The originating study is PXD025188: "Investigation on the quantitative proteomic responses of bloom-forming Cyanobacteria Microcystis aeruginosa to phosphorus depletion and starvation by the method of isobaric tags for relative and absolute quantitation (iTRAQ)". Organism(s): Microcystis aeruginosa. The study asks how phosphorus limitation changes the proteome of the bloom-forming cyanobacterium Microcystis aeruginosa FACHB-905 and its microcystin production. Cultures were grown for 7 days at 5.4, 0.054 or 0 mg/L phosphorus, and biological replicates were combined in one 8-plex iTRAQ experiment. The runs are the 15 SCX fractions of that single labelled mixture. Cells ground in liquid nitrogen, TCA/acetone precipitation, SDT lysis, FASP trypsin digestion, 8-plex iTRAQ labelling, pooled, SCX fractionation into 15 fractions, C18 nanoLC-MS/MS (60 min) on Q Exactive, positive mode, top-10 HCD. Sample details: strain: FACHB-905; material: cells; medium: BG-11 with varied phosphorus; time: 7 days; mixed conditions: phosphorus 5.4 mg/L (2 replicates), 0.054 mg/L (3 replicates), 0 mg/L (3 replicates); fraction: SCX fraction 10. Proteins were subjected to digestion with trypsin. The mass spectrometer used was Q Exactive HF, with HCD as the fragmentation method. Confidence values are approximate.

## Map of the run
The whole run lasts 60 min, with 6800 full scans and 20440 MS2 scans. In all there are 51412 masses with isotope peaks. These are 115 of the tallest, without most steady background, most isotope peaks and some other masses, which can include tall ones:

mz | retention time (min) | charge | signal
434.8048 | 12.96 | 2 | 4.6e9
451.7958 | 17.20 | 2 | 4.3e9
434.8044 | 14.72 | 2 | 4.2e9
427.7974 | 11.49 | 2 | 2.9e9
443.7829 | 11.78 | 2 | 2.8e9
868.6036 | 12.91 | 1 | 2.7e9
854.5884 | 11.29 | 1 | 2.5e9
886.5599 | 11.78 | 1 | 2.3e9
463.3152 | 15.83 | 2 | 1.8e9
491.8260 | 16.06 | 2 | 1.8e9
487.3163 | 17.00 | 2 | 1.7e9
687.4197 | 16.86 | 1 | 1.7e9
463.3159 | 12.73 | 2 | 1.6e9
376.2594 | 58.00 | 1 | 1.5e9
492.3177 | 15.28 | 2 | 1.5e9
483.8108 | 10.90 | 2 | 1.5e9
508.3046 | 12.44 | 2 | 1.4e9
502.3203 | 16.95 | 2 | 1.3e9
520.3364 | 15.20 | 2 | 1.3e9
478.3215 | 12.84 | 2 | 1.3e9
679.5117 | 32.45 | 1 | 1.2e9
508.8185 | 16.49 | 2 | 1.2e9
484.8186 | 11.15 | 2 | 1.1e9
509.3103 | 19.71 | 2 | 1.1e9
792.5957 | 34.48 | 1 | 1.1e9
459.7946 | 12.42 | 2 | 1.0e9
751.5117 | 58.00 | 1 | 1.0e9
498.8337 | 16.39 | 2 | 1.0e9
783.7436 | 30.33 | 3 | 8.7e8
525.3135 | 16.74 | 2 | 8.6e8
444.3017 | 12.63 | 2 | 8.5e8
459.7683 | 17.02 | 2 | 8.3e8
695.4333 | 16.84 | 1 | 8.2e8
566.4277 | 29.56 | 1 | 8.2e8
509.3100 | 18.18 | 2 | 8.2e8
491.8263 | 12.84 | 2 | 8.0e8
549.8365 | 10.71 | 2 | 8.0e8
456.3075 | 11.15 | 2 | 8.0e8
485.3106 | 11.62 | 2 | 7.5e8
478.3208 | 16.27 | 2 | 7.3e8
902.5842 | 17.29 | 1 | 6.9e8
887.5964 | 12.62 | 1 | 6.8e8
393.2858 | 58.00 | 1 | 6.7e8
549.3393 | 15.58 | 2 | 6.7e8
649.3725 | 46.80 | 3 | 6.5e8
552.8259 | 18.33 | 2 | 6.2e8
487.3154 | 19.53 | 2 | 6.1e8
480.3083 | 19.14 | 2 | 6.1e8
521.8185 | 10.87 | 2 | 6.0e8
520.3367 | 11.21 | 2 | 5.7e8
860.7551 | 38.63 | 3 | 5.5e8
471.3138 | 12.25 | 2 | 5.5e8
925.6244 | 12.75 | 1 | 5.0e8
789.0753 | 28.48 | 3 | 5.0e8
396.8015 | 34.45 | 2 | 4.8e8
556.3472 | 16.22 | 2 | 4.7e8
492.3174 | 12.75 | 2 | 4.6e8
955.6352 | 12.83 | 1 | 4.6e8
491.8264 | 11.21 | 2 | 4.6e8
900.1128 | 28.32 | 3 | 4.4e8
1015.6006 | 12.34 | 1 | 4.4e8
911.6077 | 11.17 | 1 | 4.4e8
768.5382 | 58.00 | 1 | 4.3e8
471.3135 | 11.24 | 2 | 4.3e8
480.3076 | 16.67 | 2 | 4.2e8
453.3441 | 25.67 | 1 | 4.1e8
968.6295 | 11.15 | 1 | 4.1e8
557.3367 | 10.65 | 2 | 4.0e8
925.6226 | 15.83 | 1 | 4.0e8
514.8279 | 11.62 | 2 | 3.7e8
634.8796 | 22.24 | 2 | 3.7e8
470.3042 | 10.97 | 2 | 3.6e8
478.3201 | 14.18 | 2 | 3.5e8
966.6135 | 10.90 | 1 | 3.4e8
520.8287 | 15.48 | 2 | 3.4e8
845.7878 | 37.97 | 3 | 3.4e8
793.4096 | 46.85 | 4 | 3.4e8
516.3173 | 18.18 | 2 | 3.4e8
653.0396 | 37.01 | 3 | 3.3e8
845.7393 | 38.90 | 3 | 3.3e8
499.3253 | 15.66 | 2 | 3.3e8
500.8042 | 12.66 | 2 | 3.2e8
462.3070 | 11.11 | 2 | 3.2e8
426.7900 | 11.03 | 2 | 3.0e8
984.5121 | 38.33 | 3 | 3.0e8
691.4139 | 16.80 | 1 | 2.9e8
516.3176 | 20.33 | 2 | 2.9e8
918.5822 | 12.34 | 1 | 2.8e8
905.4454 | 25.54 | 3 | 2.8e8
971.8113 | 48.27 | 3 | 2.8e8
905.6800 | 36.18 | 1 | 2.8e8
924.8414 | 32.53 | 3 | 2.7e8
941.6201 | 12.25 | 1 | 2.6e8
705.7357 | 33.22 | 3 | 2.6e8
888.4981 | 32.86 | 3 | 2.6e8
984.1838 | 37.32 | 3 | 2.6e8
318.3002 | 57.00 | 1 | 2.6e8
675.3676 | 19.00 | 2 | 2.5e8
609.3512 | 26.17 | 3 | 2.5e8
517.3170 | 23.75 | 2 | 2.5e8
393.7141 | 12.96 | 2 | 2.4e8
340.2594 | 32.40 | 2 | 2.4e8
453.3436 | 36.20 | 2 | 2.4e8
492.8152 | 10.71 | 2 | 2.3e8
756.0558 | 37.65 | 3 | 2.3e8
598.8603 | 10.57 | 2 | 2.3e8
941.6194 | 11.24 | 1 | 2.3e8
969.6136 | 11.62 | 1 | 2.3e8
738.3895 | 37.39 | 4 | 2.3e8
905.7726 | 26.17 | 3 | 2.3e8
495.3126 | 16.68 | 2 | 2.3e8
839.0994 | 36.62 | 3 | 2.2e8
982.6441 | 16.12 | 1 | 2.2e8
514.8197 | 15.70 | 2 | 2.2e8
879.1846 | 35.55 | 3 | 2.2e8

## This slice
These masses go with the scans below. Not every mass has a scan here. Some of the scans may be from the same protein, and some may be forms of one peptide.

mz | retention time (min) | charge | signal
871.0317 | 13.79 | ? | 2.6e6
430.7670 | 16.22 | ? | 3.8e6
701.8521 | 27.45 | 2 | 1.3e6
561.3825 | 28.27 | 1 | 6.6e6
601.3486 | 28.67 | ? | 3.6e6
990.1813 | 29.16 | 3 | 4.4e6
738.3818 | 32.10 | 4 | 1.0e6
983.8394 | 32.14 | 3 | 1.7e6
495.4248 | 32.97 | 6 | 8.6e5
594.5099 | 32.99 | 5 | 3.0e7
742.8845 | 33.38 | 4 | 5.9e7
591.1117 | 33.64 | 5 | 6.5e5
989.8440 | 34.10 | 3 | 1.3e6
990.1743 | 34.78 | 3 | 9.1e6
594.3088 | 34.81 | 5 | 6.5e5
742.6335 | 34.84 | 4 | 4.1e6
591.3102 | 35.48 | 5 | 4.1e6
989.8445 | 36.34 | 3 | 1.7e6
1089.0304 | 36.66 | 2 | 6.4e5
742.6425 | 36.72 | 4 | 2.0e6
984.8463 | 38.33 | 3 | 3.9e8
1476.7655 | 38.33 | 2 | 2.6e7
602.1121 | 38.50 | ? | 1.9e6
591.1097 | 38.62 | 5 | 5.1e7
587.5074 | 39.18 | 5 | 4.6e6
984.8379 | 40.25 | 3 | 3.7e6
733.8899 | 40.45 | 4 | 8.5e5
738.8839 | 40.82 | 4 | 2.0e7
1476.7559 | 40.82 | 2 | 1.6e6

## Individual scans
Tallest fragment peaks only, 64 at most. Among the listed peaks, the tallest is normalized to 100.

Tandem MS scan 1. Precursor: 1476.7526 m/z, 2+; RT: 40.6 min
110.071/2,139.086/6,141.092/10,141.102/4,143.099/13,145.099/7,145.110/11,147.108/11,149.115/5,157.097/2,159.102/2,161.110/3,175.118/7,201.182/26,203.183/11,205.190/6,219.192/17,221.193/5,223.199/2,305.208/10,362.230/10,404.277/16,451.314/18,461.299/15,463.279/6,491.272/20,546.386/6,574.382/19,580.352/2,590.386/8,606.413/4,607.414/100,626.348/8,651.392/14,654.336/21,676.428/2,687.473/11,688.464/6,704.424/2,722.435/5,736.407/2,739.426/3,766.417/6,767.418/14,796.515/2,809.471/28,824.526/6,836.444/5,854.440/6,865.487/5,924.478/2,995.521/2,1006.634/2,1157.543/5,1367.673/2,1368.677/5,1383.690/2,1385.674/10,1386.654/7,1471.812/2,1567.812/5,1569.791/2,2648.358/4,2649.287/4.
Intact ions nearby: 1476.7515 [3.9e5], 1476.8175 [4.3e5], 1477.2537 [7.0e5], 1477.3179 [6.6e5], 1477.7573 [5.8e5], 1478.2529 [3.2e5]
Candidate: [+304.2054]-GEYLSSSQ[+0.9840]LDALSAMVADSN[+0.9840]K[+304.2054]R
Confidence in the match: strong, 95%
Runners-up: none
Source protein: Phycocyanin beta subunit (cpcB1, B0JHB5)
Peak assignments: 607.414 = y(2), 809.471 = y(4), 654.336 = b(3), 491.272 = b(2), 767.418 = b(4), 305.208 = intact tag, 362.230 = b(1), 1385.674 = b(10), 590.386 = y(2)-NH3, 626.348 = a(3), 175.118 = y(1), 854.440 = b(5), 463.279 = a(2), 722.435 = y(3), 836.444 = b(5)-H2O, 1567.812 = y(12), 1157.543 = b(8), 739.426 = a(4), 1367.673 = b(10)-H2O, 924.478 = y(5), 995.521 = y(6), 1569.791 = b(12), 1383.690 = y(10), 704.424 = y(3)-H2O

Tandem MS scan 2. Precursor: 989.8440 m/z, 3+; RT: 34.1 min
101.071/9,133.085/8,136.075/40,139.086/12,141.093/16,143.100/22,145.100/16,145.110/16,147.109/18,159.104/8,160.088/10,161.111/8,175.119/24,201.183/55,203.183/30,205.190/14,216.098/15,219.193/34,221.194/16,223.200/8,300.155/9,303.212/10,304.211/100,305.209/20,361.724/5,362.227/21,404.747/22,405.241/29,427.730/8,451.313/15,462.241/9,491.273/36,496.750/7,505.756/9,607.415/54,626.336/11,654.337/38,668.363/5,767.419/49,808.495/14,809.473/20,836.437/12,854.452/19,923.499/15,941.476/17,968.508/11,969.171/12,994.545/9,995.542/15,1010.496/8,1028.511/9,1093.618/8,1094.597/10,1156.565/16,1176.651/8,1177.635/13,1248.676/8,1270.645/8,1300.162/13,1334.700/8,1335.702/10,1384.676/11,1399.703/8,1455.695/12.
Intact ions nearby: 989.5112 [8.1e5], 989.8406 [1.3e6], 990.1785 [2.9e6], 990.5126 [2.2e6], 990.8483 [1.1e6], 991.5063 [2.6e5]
Relative to scan 1, the neutral mass is about 15.02 Da heavier. Recurring here: scan 1's b(2), b(3), b(4), b(5), y(1), y(2), y(4) and y(6).
Candidate: [+304.2054]-GEYLSSSQLDALSAM[+15.9949]VADSN[+0.9840]K[+304.2054]R
Confidence in the match: very strong, 99%
Runners-up: none
Source protein: Phycocyanin beta subunit (cpcB1, B0JHB5)
Peak assignments: 304.211 = y(2)++, 607.415 = y(2), 767.419 = b(4), 136.075 = immonium Y, 654.337 = b(3), 491.273 = b(2), 405.241 = y(4)++, 175.119 = y(1), 362.227 = b(1), 809.473 = y(4), 305.209 = intact tag, 854.452 = b(5), 941.476 = b(6), 1156.565 = b(8), 995.542 = y(6), 216.098 = internal SQ, 1177.635 = y(8)-CH4SO, 836.437 = b(5)-H2O, 1384.676 = b(10), 968.508 = precursor-CH4SO+++, 626.336 = a(3), 1335.702 = y(10)-CH4SO, 1094.597 = y(7), 300.155 = internal LDA, 1028.511 = b(7), 101.071 = immonium Q, 1248.676 = y(9)-CH4SO, 1010.496 = b(7)-H2O, 1399.703 = y(10), 361.724 = y(3)++

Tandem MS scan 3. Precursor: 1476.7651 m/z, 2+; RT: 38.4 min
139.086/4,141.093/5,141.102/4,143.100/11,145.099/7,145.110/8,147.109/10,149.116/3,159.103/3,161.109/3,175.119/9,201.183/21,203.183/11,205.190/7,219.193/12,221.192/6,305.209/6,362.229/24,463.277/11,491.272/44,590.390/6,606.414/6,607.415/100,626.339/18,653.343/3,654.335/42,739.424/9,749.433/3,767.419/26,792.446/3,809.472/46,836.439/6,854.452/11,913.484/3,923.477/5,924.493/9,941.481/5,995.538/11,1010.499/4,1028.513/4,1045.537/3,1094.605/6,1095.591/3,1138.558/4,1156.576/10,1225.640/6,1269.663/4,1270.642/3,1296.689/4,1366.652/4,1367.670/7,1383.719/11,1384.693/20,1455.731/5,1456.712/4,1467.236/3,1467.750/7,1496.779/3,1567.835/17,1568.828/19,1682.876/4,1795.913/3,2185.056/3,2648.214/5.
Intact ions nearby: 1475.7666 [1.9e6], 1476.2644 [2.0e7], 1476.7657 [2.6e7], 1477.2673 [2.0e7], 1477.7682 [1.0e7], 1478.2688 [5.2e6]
Candidate: [+304.2054]-GEYLSSSQLDALSAMVADSN[+0.9840]K[+304.2054]R with an M+1 precursor
Confidence in the match: strong, 90%
Runners-up: none
Source protein: Phycocyanin beta subunit (cpcB1, B0JHB5)
Peak assignments: 607.415 = y(2), 809.472 = y(4), 491.272 = b(2), 654.335 = b(3), 767.419 = b(4), 362.229 = b(1), 1384.693 = b(10), 1568.828 = b(12), 626.339 = a(3), 1567.835 = y(12), 995.538 = y(6), 1383.719 = y(10), 463.277 = a(2), 854.452 = b(5), 1156.576 = b(8), 175.119 = y(1), 924.493 = y(5), 739.424 = a(4), 1367.670 = b(10)-NH3, 1467.750 = precursor-NH3++, 305.209 = intact tag, 1094.605 = y(7), 1225.640 = y(8), 836.439 = b(5)-H2O, 590.390 = y(2)-NH3, 941.481 = b(6), 1455.731 = b(11), 923.477 = b(6)-H2O, 1269.663 = b(9), 1138.558 = b(8)-H2O, 1682.876 = y(13), 1296.689 = y(9), 1010.499 = b(7)-H2O, 1028.513 = b(7), 1467.236 = precursor-H2O++, 1496.779 = y(11), 792.446 = y(4)-NH3, 913.484 = a(6)

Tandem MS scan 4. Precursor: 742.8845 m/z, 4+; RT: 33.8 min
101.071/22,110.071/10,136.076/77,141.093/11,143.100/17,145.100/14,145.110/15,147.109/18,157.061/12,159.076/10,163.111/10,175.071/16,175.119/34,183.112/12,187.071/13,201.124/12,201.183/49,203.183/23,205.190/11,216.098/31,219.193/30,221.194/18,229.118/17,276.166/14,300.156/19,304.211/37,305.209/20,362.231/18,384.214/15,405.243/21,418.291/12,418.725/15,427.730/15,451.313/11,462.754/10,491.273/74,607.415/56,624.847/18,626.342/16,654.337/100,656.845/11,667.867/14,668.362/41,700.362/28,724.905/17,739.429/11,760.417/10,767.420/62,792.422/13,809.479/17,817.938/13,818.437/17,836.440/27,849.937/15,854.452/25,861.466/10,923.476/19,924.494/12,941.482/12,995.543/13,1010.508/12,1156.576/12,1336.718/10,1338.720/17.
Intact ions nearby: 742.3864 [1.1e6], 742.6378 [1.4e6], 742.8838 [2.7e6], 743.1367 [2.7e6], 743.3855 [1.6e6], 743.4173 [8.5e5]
Candidate: [+304.2054]-GEYLSSSQLDALSAM[+15.9949]VADSN[+0.9840]K[+304.2054]R with an M+1 precursor
Confidence in the match: strong, 90%
Runners-up: none
Source protein: Phycocyanin beta subunit (cpcB1, B0JHB5)
Peak assignments: 654.337 = b(3), 136.076 = immonium Y, 491.273 = b(2), 767.420 = b(4), 607.415 = y(2), 668.362 = y(10)-CH4SO++, 304.211 = y(2)++, 175.119 = y(1), 216.098 = internal SQ, 700.362 = y(10)++, 836.440 = b(5)-H2O, 854.452 = b(5), 101.071 = immonium Q, 405.243 = y(4)++, 305.209 = intact tag, 923.476 = b(6)-H2O, 300.156 = internal LDA, 624.847 = y(9)-CH4SO++, 362.231 = b(1), 818.437 = y(13)-CH4SO++ M+1, 809.479 = y(4), 229.118 = internal LD, 175.071 = internal SS, 626.342 = a(3), 849.937 = y(13)++, 817.938 = y(13)-CH4SO++, 995.543 = y(6), 792.422 = y(12)++, 187.071 = internal DA, 157.061 = internal SS-H2O, 201.124 = internal LS, 1156.576 = b(8), 941.482 = b(6), 924.494 = y(5), 183.112 = internal LS-H2O, 1010.508 = b(7)-H2O, 656.845 = y(9)++, 739.429 = a(4), 760.417 = y(12)-CH4SO++, 159.076 = internal SA, 462.754 = y(5)++

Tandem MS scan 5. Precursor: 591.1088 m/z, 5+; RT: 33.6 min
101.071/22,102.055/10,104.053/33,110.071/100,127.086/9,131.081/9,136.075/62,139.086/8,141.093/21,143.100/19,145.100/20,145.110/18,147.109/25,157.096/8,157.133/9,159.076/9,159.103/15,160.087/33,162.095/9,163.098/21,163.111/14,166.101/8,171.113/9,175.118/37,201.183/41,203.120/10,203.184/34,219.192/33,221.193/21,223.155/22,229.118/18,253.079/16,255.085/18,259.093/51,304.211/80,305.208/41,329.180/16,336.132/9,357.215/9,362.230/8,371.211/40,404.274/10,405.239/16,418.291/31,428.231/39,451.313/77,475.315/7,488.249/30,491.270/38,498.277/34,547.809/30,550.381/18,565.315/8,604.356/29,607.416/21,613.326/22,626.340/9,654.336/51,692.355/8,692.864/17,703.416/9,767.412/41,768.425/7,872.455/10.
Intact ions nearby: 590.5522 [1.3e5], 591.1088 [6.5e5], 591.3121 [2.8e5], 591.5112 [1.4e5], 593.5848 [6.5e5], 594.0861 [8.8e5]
Compared with scan 1, the neutral mass is about 0.98 Da lighter. Shared peaks include that scan's b(1), b(2), b(3), b(4), y(1) and y(2).
Candidate: [+304.2054]-GEYLSSSQLDALSAMVADSN[+0.9840]K[+304.2054]R
Confidence in the match: very strong, 99%
Runners-up: none
Source protein: Phycocyanin beta subunit (cpcB1, B0JHB5)
Peak assignments: 304.211 = y(2)++, 136.075 = immonium Y, 654.336 = b(3), 767.412 = b(4), 305.208 = intact tag, 491.270 = b(2), 175.118 = y(1), 498.277 = y(6)++, 104.053 = immonium M, 547.809 = y(7)++, 101.071 = immonium Q, 613.326 = y(8)++, 607.416 = y(2), 405.239 = y(4)++, 329.180 = internal SQL, 102.055 = immonium E, 626.340 = a(3), 692.355 = y(10)++, 362.230 = b(1)

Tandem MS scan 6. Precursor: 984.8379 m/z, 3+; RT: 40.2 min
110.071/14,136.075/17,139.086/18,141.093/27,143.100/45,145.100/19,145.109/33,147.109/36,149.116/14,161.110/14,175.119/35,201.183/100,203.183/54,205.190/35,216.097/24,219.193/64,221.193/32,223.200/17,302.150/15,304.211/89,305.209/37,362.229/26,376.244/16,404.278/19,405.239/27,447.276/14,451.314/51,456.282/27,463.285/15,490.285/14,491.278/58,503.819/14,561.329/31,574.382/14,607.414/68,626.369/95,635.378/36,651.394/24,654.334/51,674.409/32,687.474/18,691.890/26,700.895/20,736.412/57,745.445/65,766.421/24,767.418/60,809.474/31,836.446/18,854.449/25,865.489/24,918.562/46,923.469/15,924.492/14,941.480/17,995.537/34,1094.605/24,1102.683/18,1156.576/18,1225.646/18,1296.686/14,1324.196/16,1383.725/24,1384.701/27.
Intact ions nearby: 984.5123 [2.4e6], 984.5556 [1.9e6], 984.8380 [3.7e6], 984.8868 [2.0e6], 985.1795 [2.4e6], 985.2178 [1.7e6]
Candidate: [+304.2054]-GEYLSSSQLDALSAMVADSN[+0.9840]K[+304.2054]R with an M+1 precursor
Confidence in the match: moderate, 80%
Runners-up: none
Source protein: Phycocyanin beta subunit (cpcB1, B0JHB5), if the peptide is right
Peak assignments: 304.211 = y(2)++, 607.414 = y(2), 767.418 = b(4), 491.278 = b(2), 654.334 = b(3), 305.209 = intact tag, 175.119 = y(1), 995.537 = y(6), 809.474 = y(4), 1384.701 = b(10), 405.239 = y(4)++, 362.229 = b(1), 854.449 = b(5), 1383.725 = y(10), 1094.605 = y(7), 1225.646 = y(8), 1156.576 = b(8), 836.446 = b(5)-H2O, 941.480 = b(6), 136.075 = immonium Y, 923.469 = b(6)-H2O, 302.150 = internal AMV, 463.285 = a(2), 924.492 = y(5), 1296.686 = y(9)

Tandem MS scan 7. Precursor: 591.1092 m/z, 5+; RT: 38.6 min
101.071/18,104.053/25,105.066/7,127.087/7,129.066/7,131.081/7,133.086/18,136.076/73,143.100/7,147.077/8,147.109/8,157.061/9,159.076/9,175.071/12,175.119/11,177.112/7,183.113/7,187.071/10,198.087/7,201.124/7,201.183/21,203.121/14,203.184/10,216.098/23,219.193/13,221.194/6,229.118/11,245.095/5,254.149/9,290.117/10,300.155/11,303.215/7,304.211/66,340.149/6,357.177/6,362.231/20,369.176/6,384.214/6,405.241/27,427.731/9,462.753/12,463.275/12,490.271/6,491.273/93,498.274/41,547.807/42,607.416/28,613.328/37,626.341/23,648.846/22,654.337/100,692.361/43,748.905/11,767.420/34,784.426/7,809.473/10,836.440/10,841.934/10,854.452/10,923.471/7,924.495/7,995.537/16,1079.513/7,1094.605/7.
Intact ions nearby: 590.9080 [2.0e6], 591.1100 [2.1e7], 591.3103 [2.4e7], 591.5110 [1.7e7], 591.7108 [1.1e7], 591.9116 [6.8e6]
The same precursor as scan 5, but 5 min later. The peaks in common include that scan's y(1), y(2), y(2)++, y(4)++, y(6)++, y(7)++, y(8)++ and y(10)++.
Candidate: [+304.2054]-GEYLSSSQLDALSAMVADSN[+0.9840]K[+304.2054]R
Confidence in the match: very strong, 99%
Runners-up: none
Source protein: Phycocyanin beta subunit (cpcB1, B0JHB5)
Peak assignments: 654.337 = b(3), 491.273 = b(2), 136.076 = immonium Y, 304.211 = y(2)++, 692.361 = y(10)++, 547.807 = y(7)++, 498.274 = y(6)++, 613.328 = y(8)++, 767.420 = b(4), 607.416 = y(2), 405.241 = y(4)++, 104.053 = immonium M, 626.341 = a(3), 216.098 = internal SQ, 648.846 = y(9)++, 362.231 = b(1), 101.071 = immonium Q, 995.537 = y(6), 462.753 = y(5)++, 175.071 = internal SS, 463.275 = a(2), 300.155 = internal LDA, 175.119 = y(1), 748.905 = y(11)++, 229.118 = internal LD, 836.440 = b(5)-H2O, 841.934 = y(13)++, 290.117 = internal SAM, 809.473 = y(4), 187.071 = internal DA, 854.452 = b(5), 159.076 = internal SA, 157.061 = internal SS-H2O, 147.077 = internal SS-CO, 131.081 = internal SA-CO, 923.471 = b(6)-H2O, 201.124 = internal LS, 198.087 = internal SQ-H2O, 924.495 = y(5), 1094.605 = y(7), 784.426 = y(12)++, 183.113 = internal LS-H2O, 357.177 = internal QLD

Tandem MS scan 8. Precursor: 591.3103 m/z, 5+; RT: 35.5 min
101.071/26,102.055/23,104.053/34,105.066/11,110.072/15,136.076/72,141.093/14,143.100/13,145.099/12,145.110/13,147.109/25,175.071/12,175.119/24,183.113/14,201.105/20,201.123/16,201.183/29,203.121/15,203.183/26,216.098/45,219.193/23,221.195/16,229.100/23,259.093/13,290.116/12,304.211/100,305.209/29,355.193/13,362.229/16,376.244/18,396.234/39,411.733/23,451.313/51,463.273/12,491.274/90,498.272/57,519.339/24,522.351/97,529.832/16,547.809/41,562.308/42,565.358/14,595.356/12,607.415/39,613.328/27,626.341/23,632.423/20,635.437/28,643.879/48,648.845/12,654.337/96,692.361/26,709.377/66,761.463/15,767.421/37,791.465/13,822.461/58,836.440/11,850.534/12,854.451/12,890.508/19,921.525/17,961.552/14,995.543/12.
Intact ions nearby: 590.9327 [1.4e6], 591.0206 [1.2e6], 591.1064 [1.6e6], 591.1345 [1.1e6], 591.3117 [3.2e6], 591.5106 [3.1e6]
Candidate: [+304.2054]-GEYLSSSQLDALSAMVADSN[+0.9840]K[+304.2054]R with an M+1 precursor
Confidence in the match: strong, 90%
Runners-up: none
Source protein: Phycocyanin beta subunit (cpcB1, B0JHB5)
Peak assignments: 304.211 = y(2)++, 654.337 = b(3), 491.274 = b(2), 136.076 = immonium Y, 498.272 = y(6)++, 216.098 = internal SQ, 547.809 = y(7)++, 396.234 = y(4)-H2O++, 607.415 = y(2), 767.421 = b(4), 104.053 = immonium M, 305.209 = intact tag, 613.328 = y(8)++, 101.071 = immonium Q, 692.361 = y(10)++, 175.119 = y(1), 626.341 = a(3), 102.055 = immonium E, 362.229 = b(1), 201.123 = internal LS, 183.113 = internal LS-H2O, 791.465 = y(4)-H2O, 648.845 = y(9)++, 463.273 = a(2), 854.451 = b(5), 290.116 = internal SAM, 175.071 = internal SS, 995.543 = y(6), 836.440 = b(5)-H2O

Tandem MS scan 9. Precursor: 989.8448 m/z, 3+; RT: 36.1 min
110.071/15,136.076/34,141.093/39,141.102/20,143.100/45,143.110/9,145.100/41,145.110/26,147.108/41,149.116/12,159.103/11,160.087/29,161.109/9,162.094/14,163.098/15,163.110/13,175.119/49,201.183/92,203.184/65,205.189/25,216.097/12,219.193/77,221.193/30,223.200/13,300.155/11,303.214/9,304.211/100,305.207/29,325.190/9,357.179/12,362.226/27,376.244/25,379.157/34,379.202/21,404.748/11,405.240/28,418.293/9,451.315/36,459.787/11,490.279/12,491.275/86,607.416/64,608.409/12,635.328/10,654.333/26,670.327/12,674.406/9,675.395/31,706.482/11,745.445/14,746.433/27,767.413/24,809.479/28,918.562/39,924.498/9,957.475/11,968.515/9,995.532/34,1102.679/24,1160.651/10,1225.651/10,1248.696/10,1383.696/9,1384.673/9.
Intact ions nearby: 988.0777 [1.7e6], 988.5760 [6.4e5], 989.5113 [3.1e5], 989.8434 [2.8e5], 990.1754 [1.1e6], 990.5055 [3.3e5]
Same precursor as scan 2, but 2 min later. The peaks in common include that scan's b(4), b(10), y(1), y(2), y(2)++, y(4), y(4)++ and y(6).
Candidate: [+304.2054]-GEYLSSSQLDALSAM[+15.9949]VADSN[+0.9840]K[+304.2054]R
Confidence in the match: strong, 90%
Runners-up: none
Source protein: Phycocyanin beta subunit (cpcB1, B0JHB5)
Peak assignments: 304.211 = y(2)++, 491.275 = b(2), 607.416 = y(2), 175.119 = y(1), 995.532 = y(6), 136.076 = immonium Y, 405.240 = y(4)++, 809.479 = y(4), 362.226 = b(1), 654.333 = b(3), 767.413 = b(4), 300.155 = internal LDA, 1384.673 = b(10), 924.498 = y(5)

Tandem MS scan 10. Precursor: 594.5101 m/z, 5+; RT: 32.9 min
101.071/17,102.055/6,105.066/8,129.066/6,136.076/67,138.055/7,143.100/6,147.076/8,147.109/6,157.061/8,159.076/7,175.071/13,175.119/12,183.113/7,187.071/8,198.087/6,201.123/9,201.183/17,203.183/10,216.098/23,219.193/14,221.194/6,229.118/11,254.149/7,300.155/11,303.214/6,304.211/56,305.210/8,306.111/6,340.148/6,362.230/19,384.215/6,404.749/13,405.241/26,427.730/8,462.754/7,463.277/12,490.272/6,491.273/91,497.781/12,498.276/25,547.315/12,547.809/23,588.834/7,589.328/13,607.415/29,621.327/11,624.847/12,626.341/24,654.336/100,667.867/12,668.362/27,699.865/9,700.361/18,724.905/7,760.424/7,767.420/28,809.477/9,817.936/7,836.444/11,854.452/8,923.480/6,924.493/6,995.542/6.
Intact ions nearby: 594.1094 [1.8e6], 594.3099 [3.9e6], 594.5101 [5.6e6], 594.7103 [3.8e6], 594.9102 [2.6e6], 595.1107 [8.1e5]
Candidate: [+304.2054]-GEYLSSSQLDALSAM[+15.9949]VADSN[+0.9840]K[+304.2054]R with an M+1 precursor
Confidence in the match: strong, 90%
Runners-up: none
Source protein: Phycocyanin beta subunit (cpcB1, B0JHB5)
Peak assignments: 654.336 = b(3), 491.273 = b(2), 136.076 = immonium Y, 304.211 = y(2)++, 607.415 = y(2), 767.420 = b(4), 668.362 = y(10)-CH4SO++, 405.241 = y(4)++, 498.276 = y(6)++, 626.341 = a(3), 547.809 = y(7)++, 216.098 = internal SQ, 362.230 = b(1), 700.361 = y(10)++, 101.071 = immonium Q, 589.328 = y(8)-CH4SO++, 175.071 = internal SS, 463.277 = a(2), 175.119 = y(1), 300.155 = internal LDA, 621.327 = y(8)++, 229.118 = internal LD, 836.444 = b(5)-H2O, 809.477 = y(4), 201.123 = internal LS, 147.076 = internal SS-CO, 157.061 = internal SS-H2O, 305.210 = intact tag, 187.071 = internal DA, 854.452 = b(5), 462.754 = y(5)++, 159.076 = internal SA, 183.113 = internal LS-H2O, 995.542 = y(6), 198.087 = internal SQ-H2O, 102.055 = immonium E, 306.111 = internal SAM[+15.9949], 924.493 = y(5), 923.480 = b(6)-H2O

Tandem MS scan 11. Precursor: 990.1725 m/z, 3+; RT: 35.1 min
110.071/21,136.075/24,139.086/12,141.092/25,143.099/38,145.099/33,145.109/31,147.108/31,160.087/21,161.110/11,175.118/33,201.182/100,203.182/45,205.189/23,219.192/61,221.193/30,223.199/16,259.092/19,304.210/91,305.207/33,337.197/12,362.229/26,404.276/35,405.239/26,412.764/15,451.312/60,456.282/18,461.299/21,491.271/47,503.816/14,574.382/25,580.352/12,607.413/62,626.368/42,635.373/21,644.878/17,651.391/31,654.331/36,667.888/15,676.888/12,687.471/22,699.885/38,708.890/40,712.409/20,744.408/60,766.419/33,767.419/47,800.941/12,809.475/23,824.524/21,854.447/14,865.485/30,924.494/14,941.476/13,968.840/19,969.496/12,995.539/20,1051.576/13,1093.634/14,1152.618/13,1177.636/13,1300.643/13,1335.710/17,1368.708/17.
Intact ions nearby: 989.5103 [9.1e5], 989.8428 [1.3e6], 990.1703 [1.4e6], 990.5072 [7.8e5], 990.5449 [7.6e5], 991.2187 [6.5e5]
Candidate: [+304.2054]-GEYLSSSQLDALSAM[+15.9949]VADSN[+0.9840]K[+304.2054]R with an M+1 precursor
Confidence in the match: moderate, 75%
Runners-up: [+304.2054]-GEYLSSSQ[+0.9840]LDALSAM[+15.9949]VADSN[+0.9840]K[+304.2054]R (very weak, 10%)
Either deamidation, or the instrument picked a heavier isotope.
Source protein: Phycocyanin beta subunit (cpcB1, B0JHB5)
Peak assignments, assuming the first: 304.210 = y(2)++, 607.413 = y(2), 767.419 = b(4), 491.271 = b(2), 654.331 = b(3), 175.118 = y(1), 305.207 = intact tag, 362.229 = b(1), 405.239 = y(4)++, 136.075 = immonium Y, 809.475 = y(4), 995.539 = y(6), 1335.710 = y(10)-CH4SO, 854.447 = b(5), 924.494 = y(5), 1177.636 = y(8)-CH4SO, 941.476 = b(6)

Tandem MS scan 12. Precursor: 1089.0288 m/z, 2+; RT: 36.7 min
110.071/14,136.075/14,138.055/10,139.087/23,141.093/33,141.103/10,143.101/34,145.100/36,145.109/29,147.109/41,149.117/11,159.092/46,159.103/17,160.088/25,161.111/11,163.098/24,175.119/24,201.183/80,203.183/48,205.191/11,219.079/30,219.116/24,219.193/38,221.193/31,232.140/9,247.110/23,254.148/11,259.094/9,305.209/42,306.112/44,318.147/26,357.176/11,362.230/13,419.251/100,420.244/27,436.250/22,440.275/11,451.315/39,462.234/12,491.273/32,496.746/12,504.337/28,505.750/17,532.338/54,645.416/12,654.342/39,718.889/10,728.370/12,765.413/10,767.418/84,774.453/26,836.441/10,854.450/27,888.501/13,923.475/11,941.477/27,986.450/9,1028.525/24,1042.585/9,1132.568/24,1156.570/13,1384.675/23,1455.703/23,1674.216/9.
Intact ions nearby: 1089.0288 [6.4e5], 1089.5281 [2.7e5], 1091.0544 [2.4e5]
Relative to scan 2, this peptide measures about 790.47 Da lighter. Shared peaks include that scan's b(2), b(3), b(4), b(5), b(6), b(7), b(8) and b(10).
Candidate: [+304.2054]-GEYLSSSQLDALSAM[+15.9949]VAD
Confidence in the match: very strong, 99%
Runners-up: none
Source protein: Phycocyanin beta subunit (cpcB1, B0JHB5)
Peak assignments: 767.418 = b(4), 306.112 = internal SAM[+15.9949], 305.209 = intact tag, 654.342 = b(3), 491.273 = b(2), 941.477 = b(6), 854.450 = b(5), 318.147 = internal AM[+15.9949]V, 1028.525 = b(7), 1384.675 = b(10), 1455.703 = b(11), 136.075 = immonium Y, 1156.570 = b(8), 362.230 = b(1), 357.176 = internal QLD, 923.475 = b(6)-H2O, 836.441 = b(5)-H2O

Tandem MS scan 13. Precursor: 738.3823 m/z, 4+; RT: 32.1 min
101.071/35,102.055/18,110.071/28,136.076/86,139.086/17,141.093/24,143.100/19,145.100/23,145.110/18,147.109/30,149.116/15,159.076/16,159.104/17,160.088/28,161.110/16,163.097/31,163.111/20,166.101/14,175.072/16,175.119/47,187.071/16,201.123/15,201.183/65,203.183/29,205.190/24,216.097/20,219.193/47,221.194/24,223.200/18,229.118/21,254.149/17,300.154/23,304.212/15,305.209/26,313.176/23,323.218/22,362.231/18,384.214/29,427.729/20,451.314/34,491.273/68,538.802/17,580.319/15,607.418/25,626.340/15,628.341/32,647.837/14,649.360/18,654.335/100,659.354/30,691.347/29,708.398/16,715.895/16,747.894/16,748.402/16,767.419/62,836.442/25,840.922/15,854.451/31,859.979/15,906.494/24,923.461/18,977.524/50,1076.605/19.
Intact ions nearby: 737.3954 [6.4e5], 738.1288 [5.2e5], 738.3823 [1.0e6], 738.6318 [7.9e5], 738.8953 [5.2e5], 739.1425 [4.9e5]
Against scan 5, the neutral mass is about 1.01 Da lighter. Shared peaks include that scan's b(1), b(2), b(3), b(4), y(1), y(2) and y(2)++.
Candidate: [+304.2054]-GEYLSSSQLDALSAMVADSNK[+304.2054]R
Confidence in the match: strong, 90%
Runners-up: none
Source protein: Phycocyanin beta subunit (cpcB1, B0JHB5)
Peak assignments: 654.335 = b(3), 136.076 = immonium Y, 491.273 = b(2), 767.419 = b(4), 977.524 = y(6)-NH3, 175.119 = y(1), 101.071 = immonium Q, 854.451 = b(5), 305.209 = intact tag, 607.418 = y(2), 836.442 = b(5)-H2O, 906.494 = y(5)-NH3, 300.154 = internal LDA, 1076.605 = y(7)-NH3, 362.231 = b(1), 923.461 = b(6)-H2O, 102.055 = immonium E, 538.802 = y(7)-NH3++, 748.402 = y(11)++, 304.212 = y(2)++, 626.340 = a(3)

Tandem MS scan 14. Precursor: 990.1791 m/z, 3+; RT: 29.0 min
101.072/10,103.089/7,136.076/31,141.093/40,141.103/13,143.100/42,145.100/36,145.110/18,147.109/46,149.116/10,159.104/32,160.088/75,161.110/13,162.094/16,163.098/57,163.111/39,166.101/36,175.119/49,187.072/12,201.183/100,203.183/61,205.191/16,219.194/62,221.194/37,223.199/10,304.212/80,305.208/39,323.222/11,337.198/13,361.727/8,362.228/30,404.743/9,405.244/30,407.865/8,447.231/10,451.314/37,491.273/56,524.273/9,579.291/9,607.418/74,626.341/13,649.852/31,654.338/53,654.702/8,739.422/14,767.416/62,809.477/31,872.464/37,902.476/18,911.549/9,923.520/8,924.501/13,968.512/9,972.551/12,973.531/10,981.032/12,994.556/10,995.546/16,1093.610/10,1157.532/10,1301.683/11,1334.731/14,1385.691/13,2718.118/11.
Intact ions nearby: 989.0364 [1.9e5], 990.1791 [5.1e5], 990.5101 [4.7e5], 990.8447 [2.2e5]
Candidate: [+304.2054]-GEYLSSSQLDALSAM[+15.9949]VADSN[+0.9840]K[+304.2054]R with an M+1 precursor
Confidence in the match: strong, 85%
Runners-up: [+304.2054]-GEYLSSSQ[+0.9840]LDALSAM[+15.9949]VADSN[+0.9840]K[+304.2054]R (very weak, 5%)
Either deamidation, or the instrument picked a heavier isotope.
Source protein: Phycocyanin beta subunit (cpcB1, B0JHB5)
Peak assignments, assuming the first: 304.212 = y(2)++, 607.418 = y(2), 767.416 = b(4), 491.273 = b(2), 654.338 = b(3), 175.119 = y(1), 136.076 = immonium Y, 809.477 = y(4), 362.228 = b(1), 405.244 = y(4)++, 995.546 = y(6), 739.422 = a(4), 626.341 = a(3), 924.501 = y(5), 101.072 = immonium Q, 968.512 = precursor-CH4SO+++, 361.727 = y(3)++

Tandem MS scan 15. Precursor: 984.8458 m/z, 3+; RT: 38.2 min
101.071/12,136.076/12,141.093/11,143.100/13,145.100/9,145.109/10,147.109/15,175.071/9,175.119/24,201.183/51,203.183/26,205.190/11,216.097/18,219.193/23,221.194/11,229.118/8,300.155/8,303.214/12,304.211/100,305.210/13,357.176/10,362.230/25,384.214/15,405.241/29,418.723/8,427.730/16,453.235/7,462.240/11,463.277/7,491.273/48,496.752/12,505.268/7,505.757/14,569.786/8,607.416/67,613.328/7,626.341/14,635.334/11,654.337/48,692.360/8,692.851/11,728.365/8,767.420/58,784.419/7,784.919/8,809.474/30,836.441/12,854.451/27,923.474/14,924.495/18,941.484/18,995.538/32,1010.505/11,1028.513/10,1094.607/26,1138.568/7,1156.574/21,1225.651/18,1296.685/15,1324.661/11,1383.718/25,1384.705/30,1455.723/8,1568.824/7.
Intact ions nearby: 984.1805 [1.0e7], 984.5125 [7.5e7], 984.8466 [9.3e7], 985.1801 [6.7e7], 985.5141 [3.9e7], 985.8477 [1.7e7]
Candidate: [+304.2054]-GEYLSSSQLDALSAMVADSN[+0.9840]K[+304.2054]R with an M+1 precursor
Confidence in the match: strong, 90%
Runners-up: none
Source protein: Phycocyanin beta subunit (cpcB1, B0JHB5)
Peak assignments: 304.211 = y(2)++, 607.416 = y(2), 767.420 = b(4), 491.273 = b(2), 654.337 = b(3), 995.538 = y(6), 809.474 = y(4), 405.241 = y(4)++, 854.451 = b(5), 1094.607 = y(7), 1383.718 = y(10), 362.230 = b(1), 175.119 = y(1), 1156.574 = b(8), 941.484 = b(6), 216.097 = internal SQ, 924.495 = y(5), 1225.651 = y(8), 1296.685 = y(9), 923.474 = b(6)-H2O, 626.341 = a(3), 305.210 = intact tag, 101.071 = immonium Q, 836.441 = b(5)-H2O, 136.076 = immonium Y, 1010.505 = b(7)-H2O, 357.176 = internal QLD, 1028.513 = b(7), 175.071 = internal SS, 784.919 = y(12)++ M+1, 1455.723 = b(11), 300.155 = internal LDA, 692.360 = y(10)++, 229.118 = internal LD, 463.277 = a(2), 1138.568 = b(8)-H2O, 613.328 = y(8)++, 784.419 = y(12)++, 1568.824 = b(12)

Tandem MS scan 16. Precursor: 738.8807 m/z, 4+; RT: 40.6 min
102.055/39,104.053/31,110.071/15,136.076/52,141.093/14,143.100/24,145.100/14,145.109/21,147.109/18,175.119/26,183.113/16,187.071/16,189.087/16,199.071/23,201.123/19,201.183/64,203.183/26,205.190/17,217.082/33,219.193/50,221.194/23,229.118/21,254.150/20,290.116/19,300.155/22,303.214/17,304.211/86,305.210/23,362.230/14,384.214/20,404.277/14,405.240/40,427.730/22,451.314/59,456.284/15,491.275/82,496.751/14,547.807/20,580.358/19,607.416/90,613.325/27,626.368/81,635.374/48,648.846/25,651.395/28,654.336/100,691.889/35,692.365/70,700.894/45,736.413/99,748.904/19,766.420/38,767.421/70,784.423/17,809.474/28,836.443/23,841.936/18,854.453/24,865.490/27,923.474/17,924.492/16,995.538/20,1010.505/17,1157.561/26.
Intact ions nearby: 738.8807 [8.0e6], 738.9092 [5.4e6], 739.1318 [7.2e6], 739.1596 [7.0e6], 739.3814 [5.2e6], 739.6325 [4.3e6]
The same neutral mass as scan 1, at another charge and at about the same time. The peaks in common include scan 1's b(4), b(5), b(8), y(1), y(2), y(4), y(5) and y(6).
Candidate: [+304.2054]-GEYLSSSQ[+0.9840]LDALSAMVADSN[+0.9840]K[+304.2054]R
Confidence in the match: strong, 85%
Runners-up: [+304.2054]-GEYLSSSQLDALSAMVADSN[+0.9840]K[+304.2054]R with an M+1 precursor (very weak, 10%)
Either deamidation, or the instrument picked a heavier isotope.
Source protein: Phycocyanin beta subunit (cpcB1, B0JHB5)
Peak assignments, assuming the first: 654.336 = b(3), 607.416 = y(2), 304.211 = y(2)++, 491.275 = b(2), 767.421 = b(4), 692.365 = y(10)++, 136.076 = immonium Y, 405.240 = y(4)++, 102.055 = immonium E, 217.082 = internal SQ[+0.9840], 104.053 = immonium M, 809.474 = y(4), 613.325 = y(8)++, 1157.561 = b(8), 175.119 = y(1), 648.846 = y(9)++, 854.453 = b(5), 199.071 = internal SQ[+0.9840]-H2O, 836.443 = b(5)-H2O, 305.210 = intact tag, 300.155 = internal LDA, 229.118 = internal LD, 995.538 = y(6), 547.807 = y(7)++, 748.904 = y(11)++, 201.123 = internal LS, 290.116 = internal SAM, 841.936 = y(13)++, 923.474 = b(6)-H2O, 1010.505 = b(7)-H2O, 784.423 = y(12)++, 189.087 = internal SQ[+0.9840]-CO, 924.492 = y(5), 187.071 = internal DA, 183.113 = internal LS-H2O, 362.230 = b(1)

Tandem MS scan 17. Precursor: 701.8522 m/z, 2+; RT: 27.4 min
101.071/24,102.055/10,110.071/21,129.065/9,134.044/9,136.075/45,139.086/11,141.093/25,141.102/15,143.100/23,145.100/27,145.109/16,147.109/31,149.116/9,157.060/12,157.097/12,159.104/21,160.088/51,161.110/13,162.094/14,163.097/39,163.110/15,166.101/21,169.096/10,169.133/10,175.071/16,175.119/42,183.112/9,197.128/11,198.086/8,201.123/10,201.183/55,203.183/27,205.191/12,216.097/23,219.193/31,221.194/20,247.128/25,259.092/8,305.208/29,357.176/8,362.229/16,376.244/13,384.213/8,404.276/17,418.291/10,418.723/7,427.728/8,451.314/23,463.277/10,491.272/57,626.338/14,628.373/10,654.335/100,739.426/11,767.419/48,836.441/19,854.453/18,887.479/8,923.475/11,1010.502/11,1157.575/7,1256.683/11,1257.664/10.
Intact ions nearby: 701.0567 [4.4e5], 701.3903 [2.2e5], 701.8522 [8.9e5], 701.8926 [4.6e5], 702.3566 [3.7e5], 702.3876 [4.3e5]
Against scan 13, this peptide measures about 1547.81 Da lighter. The peaks in common include scan 13's b(1), b(2), b(3), b(4) and b(5).
Candidate: [+304.2054]-GEYLSSSQLD
Confidence in the match: very strong, 99%
Runners-up: none
Source protein: Phycocyanin beta subunit (cpcB1, B0JHB5)
Peak assignments: 654.335 = b(3), 491.272 = b(2), 767.419 = b(4), 136.075 = immonium Y, 247.128 = y(2), 101.071 = immonium Q, 836.441 = b(5)-H2O, 854.453 = b(5), 362.229 = b(1), 626.338 = a(3), 739.426 = a(4), 1010.502 = b(7)-H2O, 923.475 = b(6)-H2O, 463.277 = a(2), 102.055 = immonium E, 134.044 = y(1), 357.176 = y(3)-H2O

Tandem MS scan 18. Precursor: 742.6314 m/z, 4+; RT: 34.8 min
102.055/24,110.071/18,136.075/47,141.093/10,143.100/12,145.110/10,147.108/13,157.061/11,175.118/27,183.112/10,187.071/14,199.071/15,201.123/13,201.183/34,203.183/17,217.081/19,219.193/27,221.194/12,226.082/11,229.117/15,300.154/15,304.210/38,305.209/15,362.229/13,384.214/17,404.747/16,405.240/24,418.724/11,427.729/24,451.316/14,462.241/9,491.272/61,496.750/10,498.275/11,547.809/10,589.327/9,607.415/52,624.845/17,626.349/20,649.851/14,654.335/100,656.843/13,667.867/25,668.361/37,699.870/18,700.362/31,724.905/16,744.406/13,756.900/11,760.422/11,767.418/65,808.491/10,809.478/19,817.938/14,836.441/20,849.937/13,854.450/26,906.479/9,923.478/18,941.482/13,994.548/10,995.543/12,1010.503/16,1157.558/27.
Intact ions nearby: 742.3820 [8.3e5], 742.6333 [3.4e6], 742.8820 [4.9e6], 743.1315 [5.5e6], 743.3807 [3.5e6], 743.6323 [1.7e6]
The same neutral mass as scan 2, at another charge. Recurring here: that scan's b(5), b(6), y(1), y(2), y(2)++, y(4), y(4)++ and y(6).
Candidate: [+304.2054]-GEYLSSSQLDALSAM[+15.9949]VADSN[+0.9840]K[+304.2054]R
Confidence in the match: very strong, 99%
Runners-up: none
Source protein: Phycocyanin beta subunit (cpcB1, B0JHB5)
Peak assignments: 654.335 = b(3), 767.418 = b(4), 491.272 = b(2), 607.415 = y(2), 136.075 = immonium Y, 304.210 = y(2)++, 668.361 = y(10)-CH4SO++, 700.362 = y(10)++, 175.118 = y(1), 854.450 = b(5), 102.055 = immonium E, 405.240 = y(4)++, 836.441 = b(5)-H2O, 626.349 = a(3), 809.478 = y(4), 923.478 = b(6)-H2O, 624.845 = y(9)-CH4SO++, 724.905 = y(11)-CH4SO++, 1010.503 = b(7)-H2O, 229.117 = internal LD, 300.154 = internal LDA, 305.209 = intact tag, 817.938 = y(13)-CH4SO++, 187.071 = internal DA, 849.937 = y(13)++, 201.123 = internal LS, 941.482 = b(6), 362.229 = b(1), 656.843 = y(9)++, 995.543 = y(6), 756.900 = y(11)++, 498.275 = y(6)++, 183.112 = internal LS-H2O, 547.809 = y(7)++, 906.479 = y(14)++

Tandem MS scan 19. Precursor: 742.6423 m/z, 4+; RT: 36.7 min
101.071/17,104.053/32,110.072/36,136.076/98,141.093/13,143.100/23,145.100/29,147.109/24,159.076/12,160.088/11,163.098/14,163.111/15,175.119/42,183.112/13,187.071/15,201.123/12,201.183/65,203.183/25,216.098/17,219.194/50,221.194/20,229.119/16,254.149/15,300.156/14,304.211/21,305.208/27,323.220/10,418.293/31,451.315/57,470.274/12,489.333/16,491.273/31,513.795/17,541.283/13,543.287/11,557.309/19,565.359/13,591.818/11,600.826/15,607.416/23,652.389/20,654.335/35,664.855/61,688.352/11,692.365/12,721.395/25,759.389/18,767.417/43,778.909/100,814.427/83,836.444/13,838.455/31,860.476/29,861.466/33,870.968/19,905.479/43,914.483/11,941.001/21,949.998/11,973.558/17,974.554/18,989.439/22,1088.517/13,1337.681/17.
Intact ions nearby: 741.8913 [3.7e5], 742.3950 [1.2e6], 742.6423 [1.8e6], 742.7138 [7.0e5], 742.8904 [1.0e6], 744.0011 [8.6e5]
The same neutral mass and time as scan 9, whose b(2), b(3), b(4), y(2) and y(2)++ are here too. So it is probably the same peptide, although on its own this scan gives no match.
Candidate: no peptide assigned

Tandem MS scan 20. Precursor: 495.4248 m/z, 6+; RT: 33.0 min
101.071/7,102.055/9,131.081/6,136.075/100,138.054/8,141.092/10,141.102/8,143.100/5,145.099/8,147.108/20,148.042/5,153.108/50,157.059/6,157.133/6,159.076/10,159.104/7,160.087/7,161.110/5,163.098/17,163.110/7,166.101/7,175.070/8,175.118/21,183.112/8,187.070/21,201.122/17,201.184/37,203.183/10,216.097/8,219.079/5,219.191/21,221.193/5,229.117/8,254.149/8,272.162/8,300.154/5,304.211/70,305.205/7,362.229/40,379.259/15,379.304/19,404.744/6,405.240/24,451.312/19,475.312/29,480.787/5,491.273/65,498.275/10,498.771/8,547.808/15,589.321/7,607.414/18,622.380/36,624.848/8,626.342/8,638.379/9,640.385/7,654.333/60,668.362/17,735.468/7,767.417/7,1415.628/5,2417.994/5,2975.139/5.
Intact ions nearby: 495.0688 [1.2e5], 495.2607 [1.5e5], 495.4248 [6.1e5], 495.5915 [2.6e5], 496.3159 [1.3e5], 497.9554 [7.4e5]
Same neutral mass as scan 2, at another charge. Recurring here: scan 2's b(1), b(2), b(3), b(4), y(1), y(2), y(2)++ and y(4)++.
Candidate: [+304.2054]-GEYLSSSQLDALSAM[+15.9949]VADSN[+0.9840]K[+304.2054]R
Confidence in the match: strong, 90%
Runners-up: none
Source protein: Phycocyanin beta subunit (cpcB1, B0JHB5)
Peak assignments: 136.075 = immonium Y, 304.211 = y(2)++, 491.273 = b(2), 654.333 = b(3), 362.229 = b(1), 405.240 = y(4)++, 175.118 = y(1), 187.070 = internal DA, 607.414 = y(2), 201.122 = internal LS, 547.808 = y(7)++, 498.275 = y(6)++, 159.076 = internal SA, 102.055 = immonium E, 229.117 = internal LD, 175.070 = internal SS, 216.097 = internal SQ, 626.342 = a(3), 183.112 = internal LS-H2O, 101.071 = immonium Q, 767.417 = b(4), 131.081 = internal SA-CO, 157.059 = internal SS-H2O, 300.154 = internal LDA, 219.079 = internal AM[+15.9949]

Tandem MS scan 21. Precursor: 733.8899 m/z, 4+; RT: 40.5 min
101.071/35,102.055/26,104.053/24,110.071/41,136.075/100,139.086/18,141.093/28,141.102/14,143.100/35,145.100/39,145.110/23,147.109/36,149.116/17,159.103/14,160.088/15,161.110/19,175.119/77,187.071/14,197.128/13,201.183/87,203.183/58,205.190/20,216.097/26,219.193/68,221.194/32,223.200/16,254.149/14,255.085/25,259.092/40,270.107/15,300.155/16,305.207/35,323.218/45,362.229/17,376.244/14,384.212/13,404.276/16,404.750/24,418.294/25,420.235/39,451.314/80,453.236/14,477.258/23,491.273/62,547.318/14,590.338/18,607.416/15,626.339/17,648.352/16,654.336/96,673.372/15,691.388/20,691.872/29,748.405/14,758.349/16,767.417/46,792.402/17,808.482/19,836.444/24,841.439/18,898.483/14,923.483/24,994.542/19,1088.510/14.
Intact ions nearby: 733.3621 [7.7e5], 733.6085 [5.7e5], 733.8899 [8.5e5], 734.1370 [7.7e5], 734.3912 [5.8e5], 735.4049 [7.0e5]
Candidate: [+304.2054]-GEYLS[-18.0106]SSQLDALSAMVADSNK[+304.2054]R
Confidence in the match: very weak, 35%
Runners-up: [+304.2054]-GEYLSS[-18.0106]SQLDALSAMVADSNK[+304.2054]R (very weak, 25%); [+304.2054]-GEYLSSS[-18.0106]QLDALSAMVADSNK[+304.2054]R (very weak, 25%)
Too few site-determining ions to place the modification firmly.
Source protein: Phycocyanin beta subunit (cpcB1, B0JHB5)
Peak assignments, assuming the first: 136.075 = immonium Y, 654.336 = b(3), 175.119 = y(1), 491.273 = b(2), 767.417 = b(4), 101.071 = immonium Q, 691.872 = y(10)++, 102.055 = immonium E, 404.750 = y(4)++, 104.053 = immonium M, 836.444 = b(5), 923.483 = b(6), 994.542 = y(6), 808.482 = y(4), 841.439 = y(13)++, 362.229 = b(1), 626.339 = a(3), 648.352 = y(9)++, 300.155 = internal LDA, 607.416 = y(2), 547.318 = y(7)++, 748.405 = y(11)++

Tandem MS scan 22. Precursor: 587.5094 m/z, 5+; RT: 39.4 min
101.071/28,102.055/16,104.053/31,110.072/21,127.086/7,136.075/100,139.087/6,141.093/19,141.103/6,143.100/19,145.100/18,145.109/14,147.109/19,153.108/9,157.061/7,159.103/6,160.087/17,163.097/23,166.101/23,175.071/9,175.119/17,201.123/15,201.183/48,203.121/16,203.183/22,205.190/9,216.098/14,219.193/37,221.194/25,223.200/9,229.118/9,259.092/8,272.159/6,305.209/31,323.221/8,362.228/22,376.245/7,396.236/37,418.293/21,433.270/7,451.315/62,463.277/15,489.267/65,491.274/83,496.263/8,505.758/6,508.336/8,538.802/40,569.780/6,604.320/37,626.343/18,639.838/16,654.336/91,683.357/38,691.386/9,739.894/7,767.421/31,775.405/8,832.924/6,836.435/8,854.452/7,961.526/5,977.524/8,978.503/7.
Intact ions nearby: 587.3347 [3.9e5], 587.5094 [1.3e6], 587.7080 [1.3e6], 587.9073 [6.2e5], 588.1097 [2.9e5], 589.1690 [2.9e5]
Compared with scan 13, the neutral mass is about 16.99 Da lighter. Shared peaks include scan 13's b(1), b(2), b(3), b(4), b(5) and y(1). Shifted by that mass, divided by the ion's charge: scan 13's y(11)++ to 739.894.
Candidate: [+304.2054]-GEYLSSSQLDALSAMVADSN[-17.0265]K[+304.2054]R
Confidence in the match: moderate, 70%
Runners-up: none
Source protein: Phycocyanin beta subunit (cpcB1, B0JHB5), if the peptide is right
Peak assignments: 136.075 = immonium Y, 654.336 = b(3), 491.274 = b(2), 489.267 = y(6)++, 538.802 = y(7)++, 683.357 = y(10)++, 604.320 = y(8)++, 396.236 = y(4)++, 104.053 = immonium M, 767.421 = b(4), 305.209 = intact tag, 101.071 = immonium Q, 362.228 = b(1), 626.343 = a(3), 175.119 = y(1), 102.055 = immonium E, 639.838 = y(9)++, 463.277 = a(2), 201.123 = internal LS, 216.098 = internal SQ, 175.071 = internal SS, 229.118 = internal LD, 775.405 = y(12)++, 977.524 = y(6), 836.435 = b(5)-H2O, 157.061 = internal SS-H2O, 854.452 = b(5), 739.894 = y(11)++, 978.503 = precursor+++, 832.924 = y(13)++, 272.159 = internal ALS

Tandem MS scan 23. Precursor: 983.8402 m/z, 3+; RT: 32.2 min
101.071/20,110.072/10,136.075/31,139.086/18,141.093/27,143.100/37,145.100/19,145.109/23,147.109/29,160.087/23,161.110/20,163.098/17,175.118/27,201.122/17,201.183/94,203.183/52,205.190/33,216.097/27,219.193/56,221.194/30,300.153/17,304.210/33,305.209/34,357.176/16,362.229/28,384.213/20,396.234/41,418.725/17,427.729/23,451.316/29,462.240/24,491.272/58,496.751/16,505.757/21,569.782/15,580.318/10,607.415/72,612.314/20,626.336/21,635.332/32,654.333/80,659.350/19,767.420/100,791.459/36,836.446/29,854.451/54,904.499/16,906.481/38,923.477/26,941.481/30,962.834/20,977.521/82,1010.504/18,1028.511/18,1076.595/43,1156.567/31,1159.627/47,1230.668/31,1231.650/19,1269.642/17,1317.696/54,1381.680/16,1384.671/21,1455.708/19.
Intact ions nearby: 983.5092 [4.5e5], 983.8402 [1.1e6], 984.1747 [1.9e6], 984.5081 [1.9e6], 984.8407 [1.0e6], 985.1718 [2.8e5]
Against scan 13, the neutral mass is about 1.00 Da lighter. The peaks in common include scan 13's b(1), b(2), b(3), b(4), b(5), y(1), y(2) and y(2)++.
Candidate: [+304.2054]-GEYLSSSQLDALSAM[+15.9949]VADSN[-17.0265]K[+304.2054]R
Confidence in the match: moderate, 75%
Runners-up: none
Source protein: Phycocyanin beta subunit (cpcB1, B0JHB5), if the peptide is right
Peak assignments: 767.420 = b(4), 977.521 = y(6), 654.333 = b(3), 607.415 = y(2), 491.272 = b(2), 1317.696 = y(10)-CH4SO, 854.451 = b(5), 1159.627 = y(8)-CH4SO, 1076.595 = y(7), 396.234 = y(4)++, 906.481 = y(5), 791.459 = y(4), 305.209 = intact tag, 304.210 = y(2)++, 1230.668 = y(9)-CH4SO, 1156.567 = b(8), 136.075 = immonium Y, 941.481 = b(6), 836.446 = b(5)-H2O, 362.229 = b(1), 216.097 = internal SQ, 175.118 = y(1), 923.477 = b(6)-H2O, 626.336 = a(3), 1384.671 = b(10), 101.071 = immonium Q, 612.314 = y(8)++, 1455.708 = b(11), 1028.511 = b(7), 1010.504 = b(7)-H2O, 1269.642 = b(9), 201.122 = internal LS, 300.153 = internal LDA, 1381.680 = y(10), 357.176 = internal QLD, 580.318 = y(8)-CH4SO++

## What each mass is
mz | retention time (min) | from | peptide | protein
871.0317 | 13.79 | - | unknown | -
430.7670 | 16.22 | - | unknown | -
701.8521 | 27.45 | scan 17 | [+304.2054]-GEYLSSSQLD | cpcB1
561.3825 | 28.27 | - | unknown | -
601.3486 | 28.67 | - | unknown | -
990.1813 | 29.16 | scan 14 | [+304.2054]-GEYLSSSQLDALSAM[+15.9949]VADSN[+0.9840]K[+304.2054]R with an M+1 precursor | cpcB1
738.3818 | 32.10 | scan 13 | [+304.2054]-GEYLSSSQLDALSAMVADSNK[+304.2054]R | cpcB1
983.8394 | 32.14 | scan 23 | [+304.2054]-GEYLSSSQLDALSAM[+15.9949]VADSN[-17.0265]K[+304.2054]R (uncertain) | cpcB1, if the peptide is right
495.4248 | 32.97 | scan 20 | [+304.2054]-GEYLSSSQLDALSAM[+15.9949]VADSN[+0.9840]K[+304.2054]R | cpcB1
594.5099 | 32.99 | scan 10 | [+304.2054]-GEYLSSSQLDALSAM[+15.9949]VADSN[+0.9840]K[+304.2054]R with an M+1 precursor | cpcB1
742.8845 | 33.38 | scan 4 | [+304.2054]-GEYLSSSQLDALSAM[+15.9949]VADSN[+0.9840]K[+304.2054]R with an M+1 precursor | cpcB1
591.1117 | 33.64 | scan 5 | [+304.2054]-GEYLSSSQLDALSAMVADSN[+0.9840]K[+304.2054]R | cpcB1
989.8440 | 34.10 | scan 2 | [+304.2054]-GEYLSSSQLDALSAM[+15.9949]VADSN[+0.9840]K[+304.2054]R | cpcB1
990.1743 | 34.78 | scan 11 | [+304.2054]-GEYLSSSQLDALSAM[+15.9949]VADSN[+0.9840]K[+304.2054]R with an M+1 precursor (uncertain) | cpcB1
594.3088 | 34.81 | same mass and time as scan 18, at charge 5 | [+304.2054]-GEYLSSSQLDALSAM[+15.9949]VADSN[+0.9840]K[+304.2054]R | cpcB1
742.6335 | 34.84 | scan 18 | [+304.2054]-GEYLSSSQLDALSAM[+15.9949]VADSN[+0.9840]K[+304.2054]R | cpcB1
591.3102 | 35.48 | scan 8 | [+304.2054]-GEYLSSSQLDALSAMVADSN[+0.9840]K[+304.2054]R with an M+1 precursor | cpcB1
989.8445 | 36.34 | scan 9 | [+304.2054]-GEYLSSSQLDALSAM[+15.9949]VADSN[+0.9840]K[+304.2054]R | cpcB1
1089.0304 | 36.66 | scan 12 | [+304.2054]-GEYLSSSQLDALSAM[+15.9949]VAD | cpcB1
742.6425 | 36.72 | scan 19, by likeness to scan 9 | [+304.2054]-GEYLSSSQLDALSAM[+15.9949]VADSN[+0.9840]K[+304.2054]R | cpcB1
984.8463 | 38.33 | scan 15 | [+304.2054]-GEYLSSSQLDALSAMVADSN[+0.9840]K[+304.2054]R with an M+1 precursor | cpcB1
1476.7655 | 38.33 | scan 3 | [+304.2054]-GEYLSSSQLDALSAMVADSN[+0.9840]K[+304.2054]R with an M+1 precursor | cpcB1
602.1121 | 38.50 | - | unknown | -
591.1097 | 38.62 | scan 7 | [+304.2054]-GEYLSSSQLDALSAMVADSN[+0.9840]K[+304.2054]R | cpcB1
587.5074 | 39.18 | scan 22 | [+304.2054]-GEYLSSSQLDALSAMVADSN[-17.0265]K[+304.2054]R (uncertain) | cpcB1, if the peptide is right
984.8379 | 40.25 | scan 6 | [+304.2054]-GEYLSSSQLDALSAMVADSN[+0.9840]K[+304.2054]R with an M+1 precursor (uncertain) | cpcB1, if the peptide is right
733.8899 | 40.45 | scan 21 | [+304.2054]-GEYLS[-18.0106]SSQLDALSAMVADSNK[+304.2054]R (site uncertain) | cpcB1
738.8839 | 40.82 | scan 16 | [+304.2054]-GEYLSSSQ[+0.9840]LDALSAMVADSN[+0.9840]K[+304.2054]R | cpcB1
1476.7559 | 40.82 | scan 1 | [+304.2054]-GEYLSSSQ[+0.9840]LDALSAMVADSN[+0.9840]K[+304.2054]R | cpcB1

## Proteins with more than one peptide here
- Scans 1, 2, 3, 4, 5, 7, 8, 9, 10, 11, 12, 13, 14, 15, 16, 17, 18, 20 and 21: 3 peptides of Phycocyanin beta subunit (cpcB1, B0JHB5). These scans cover residues 16-37 of its 172 residues. Scans 6, 22 and 23 may belong here too.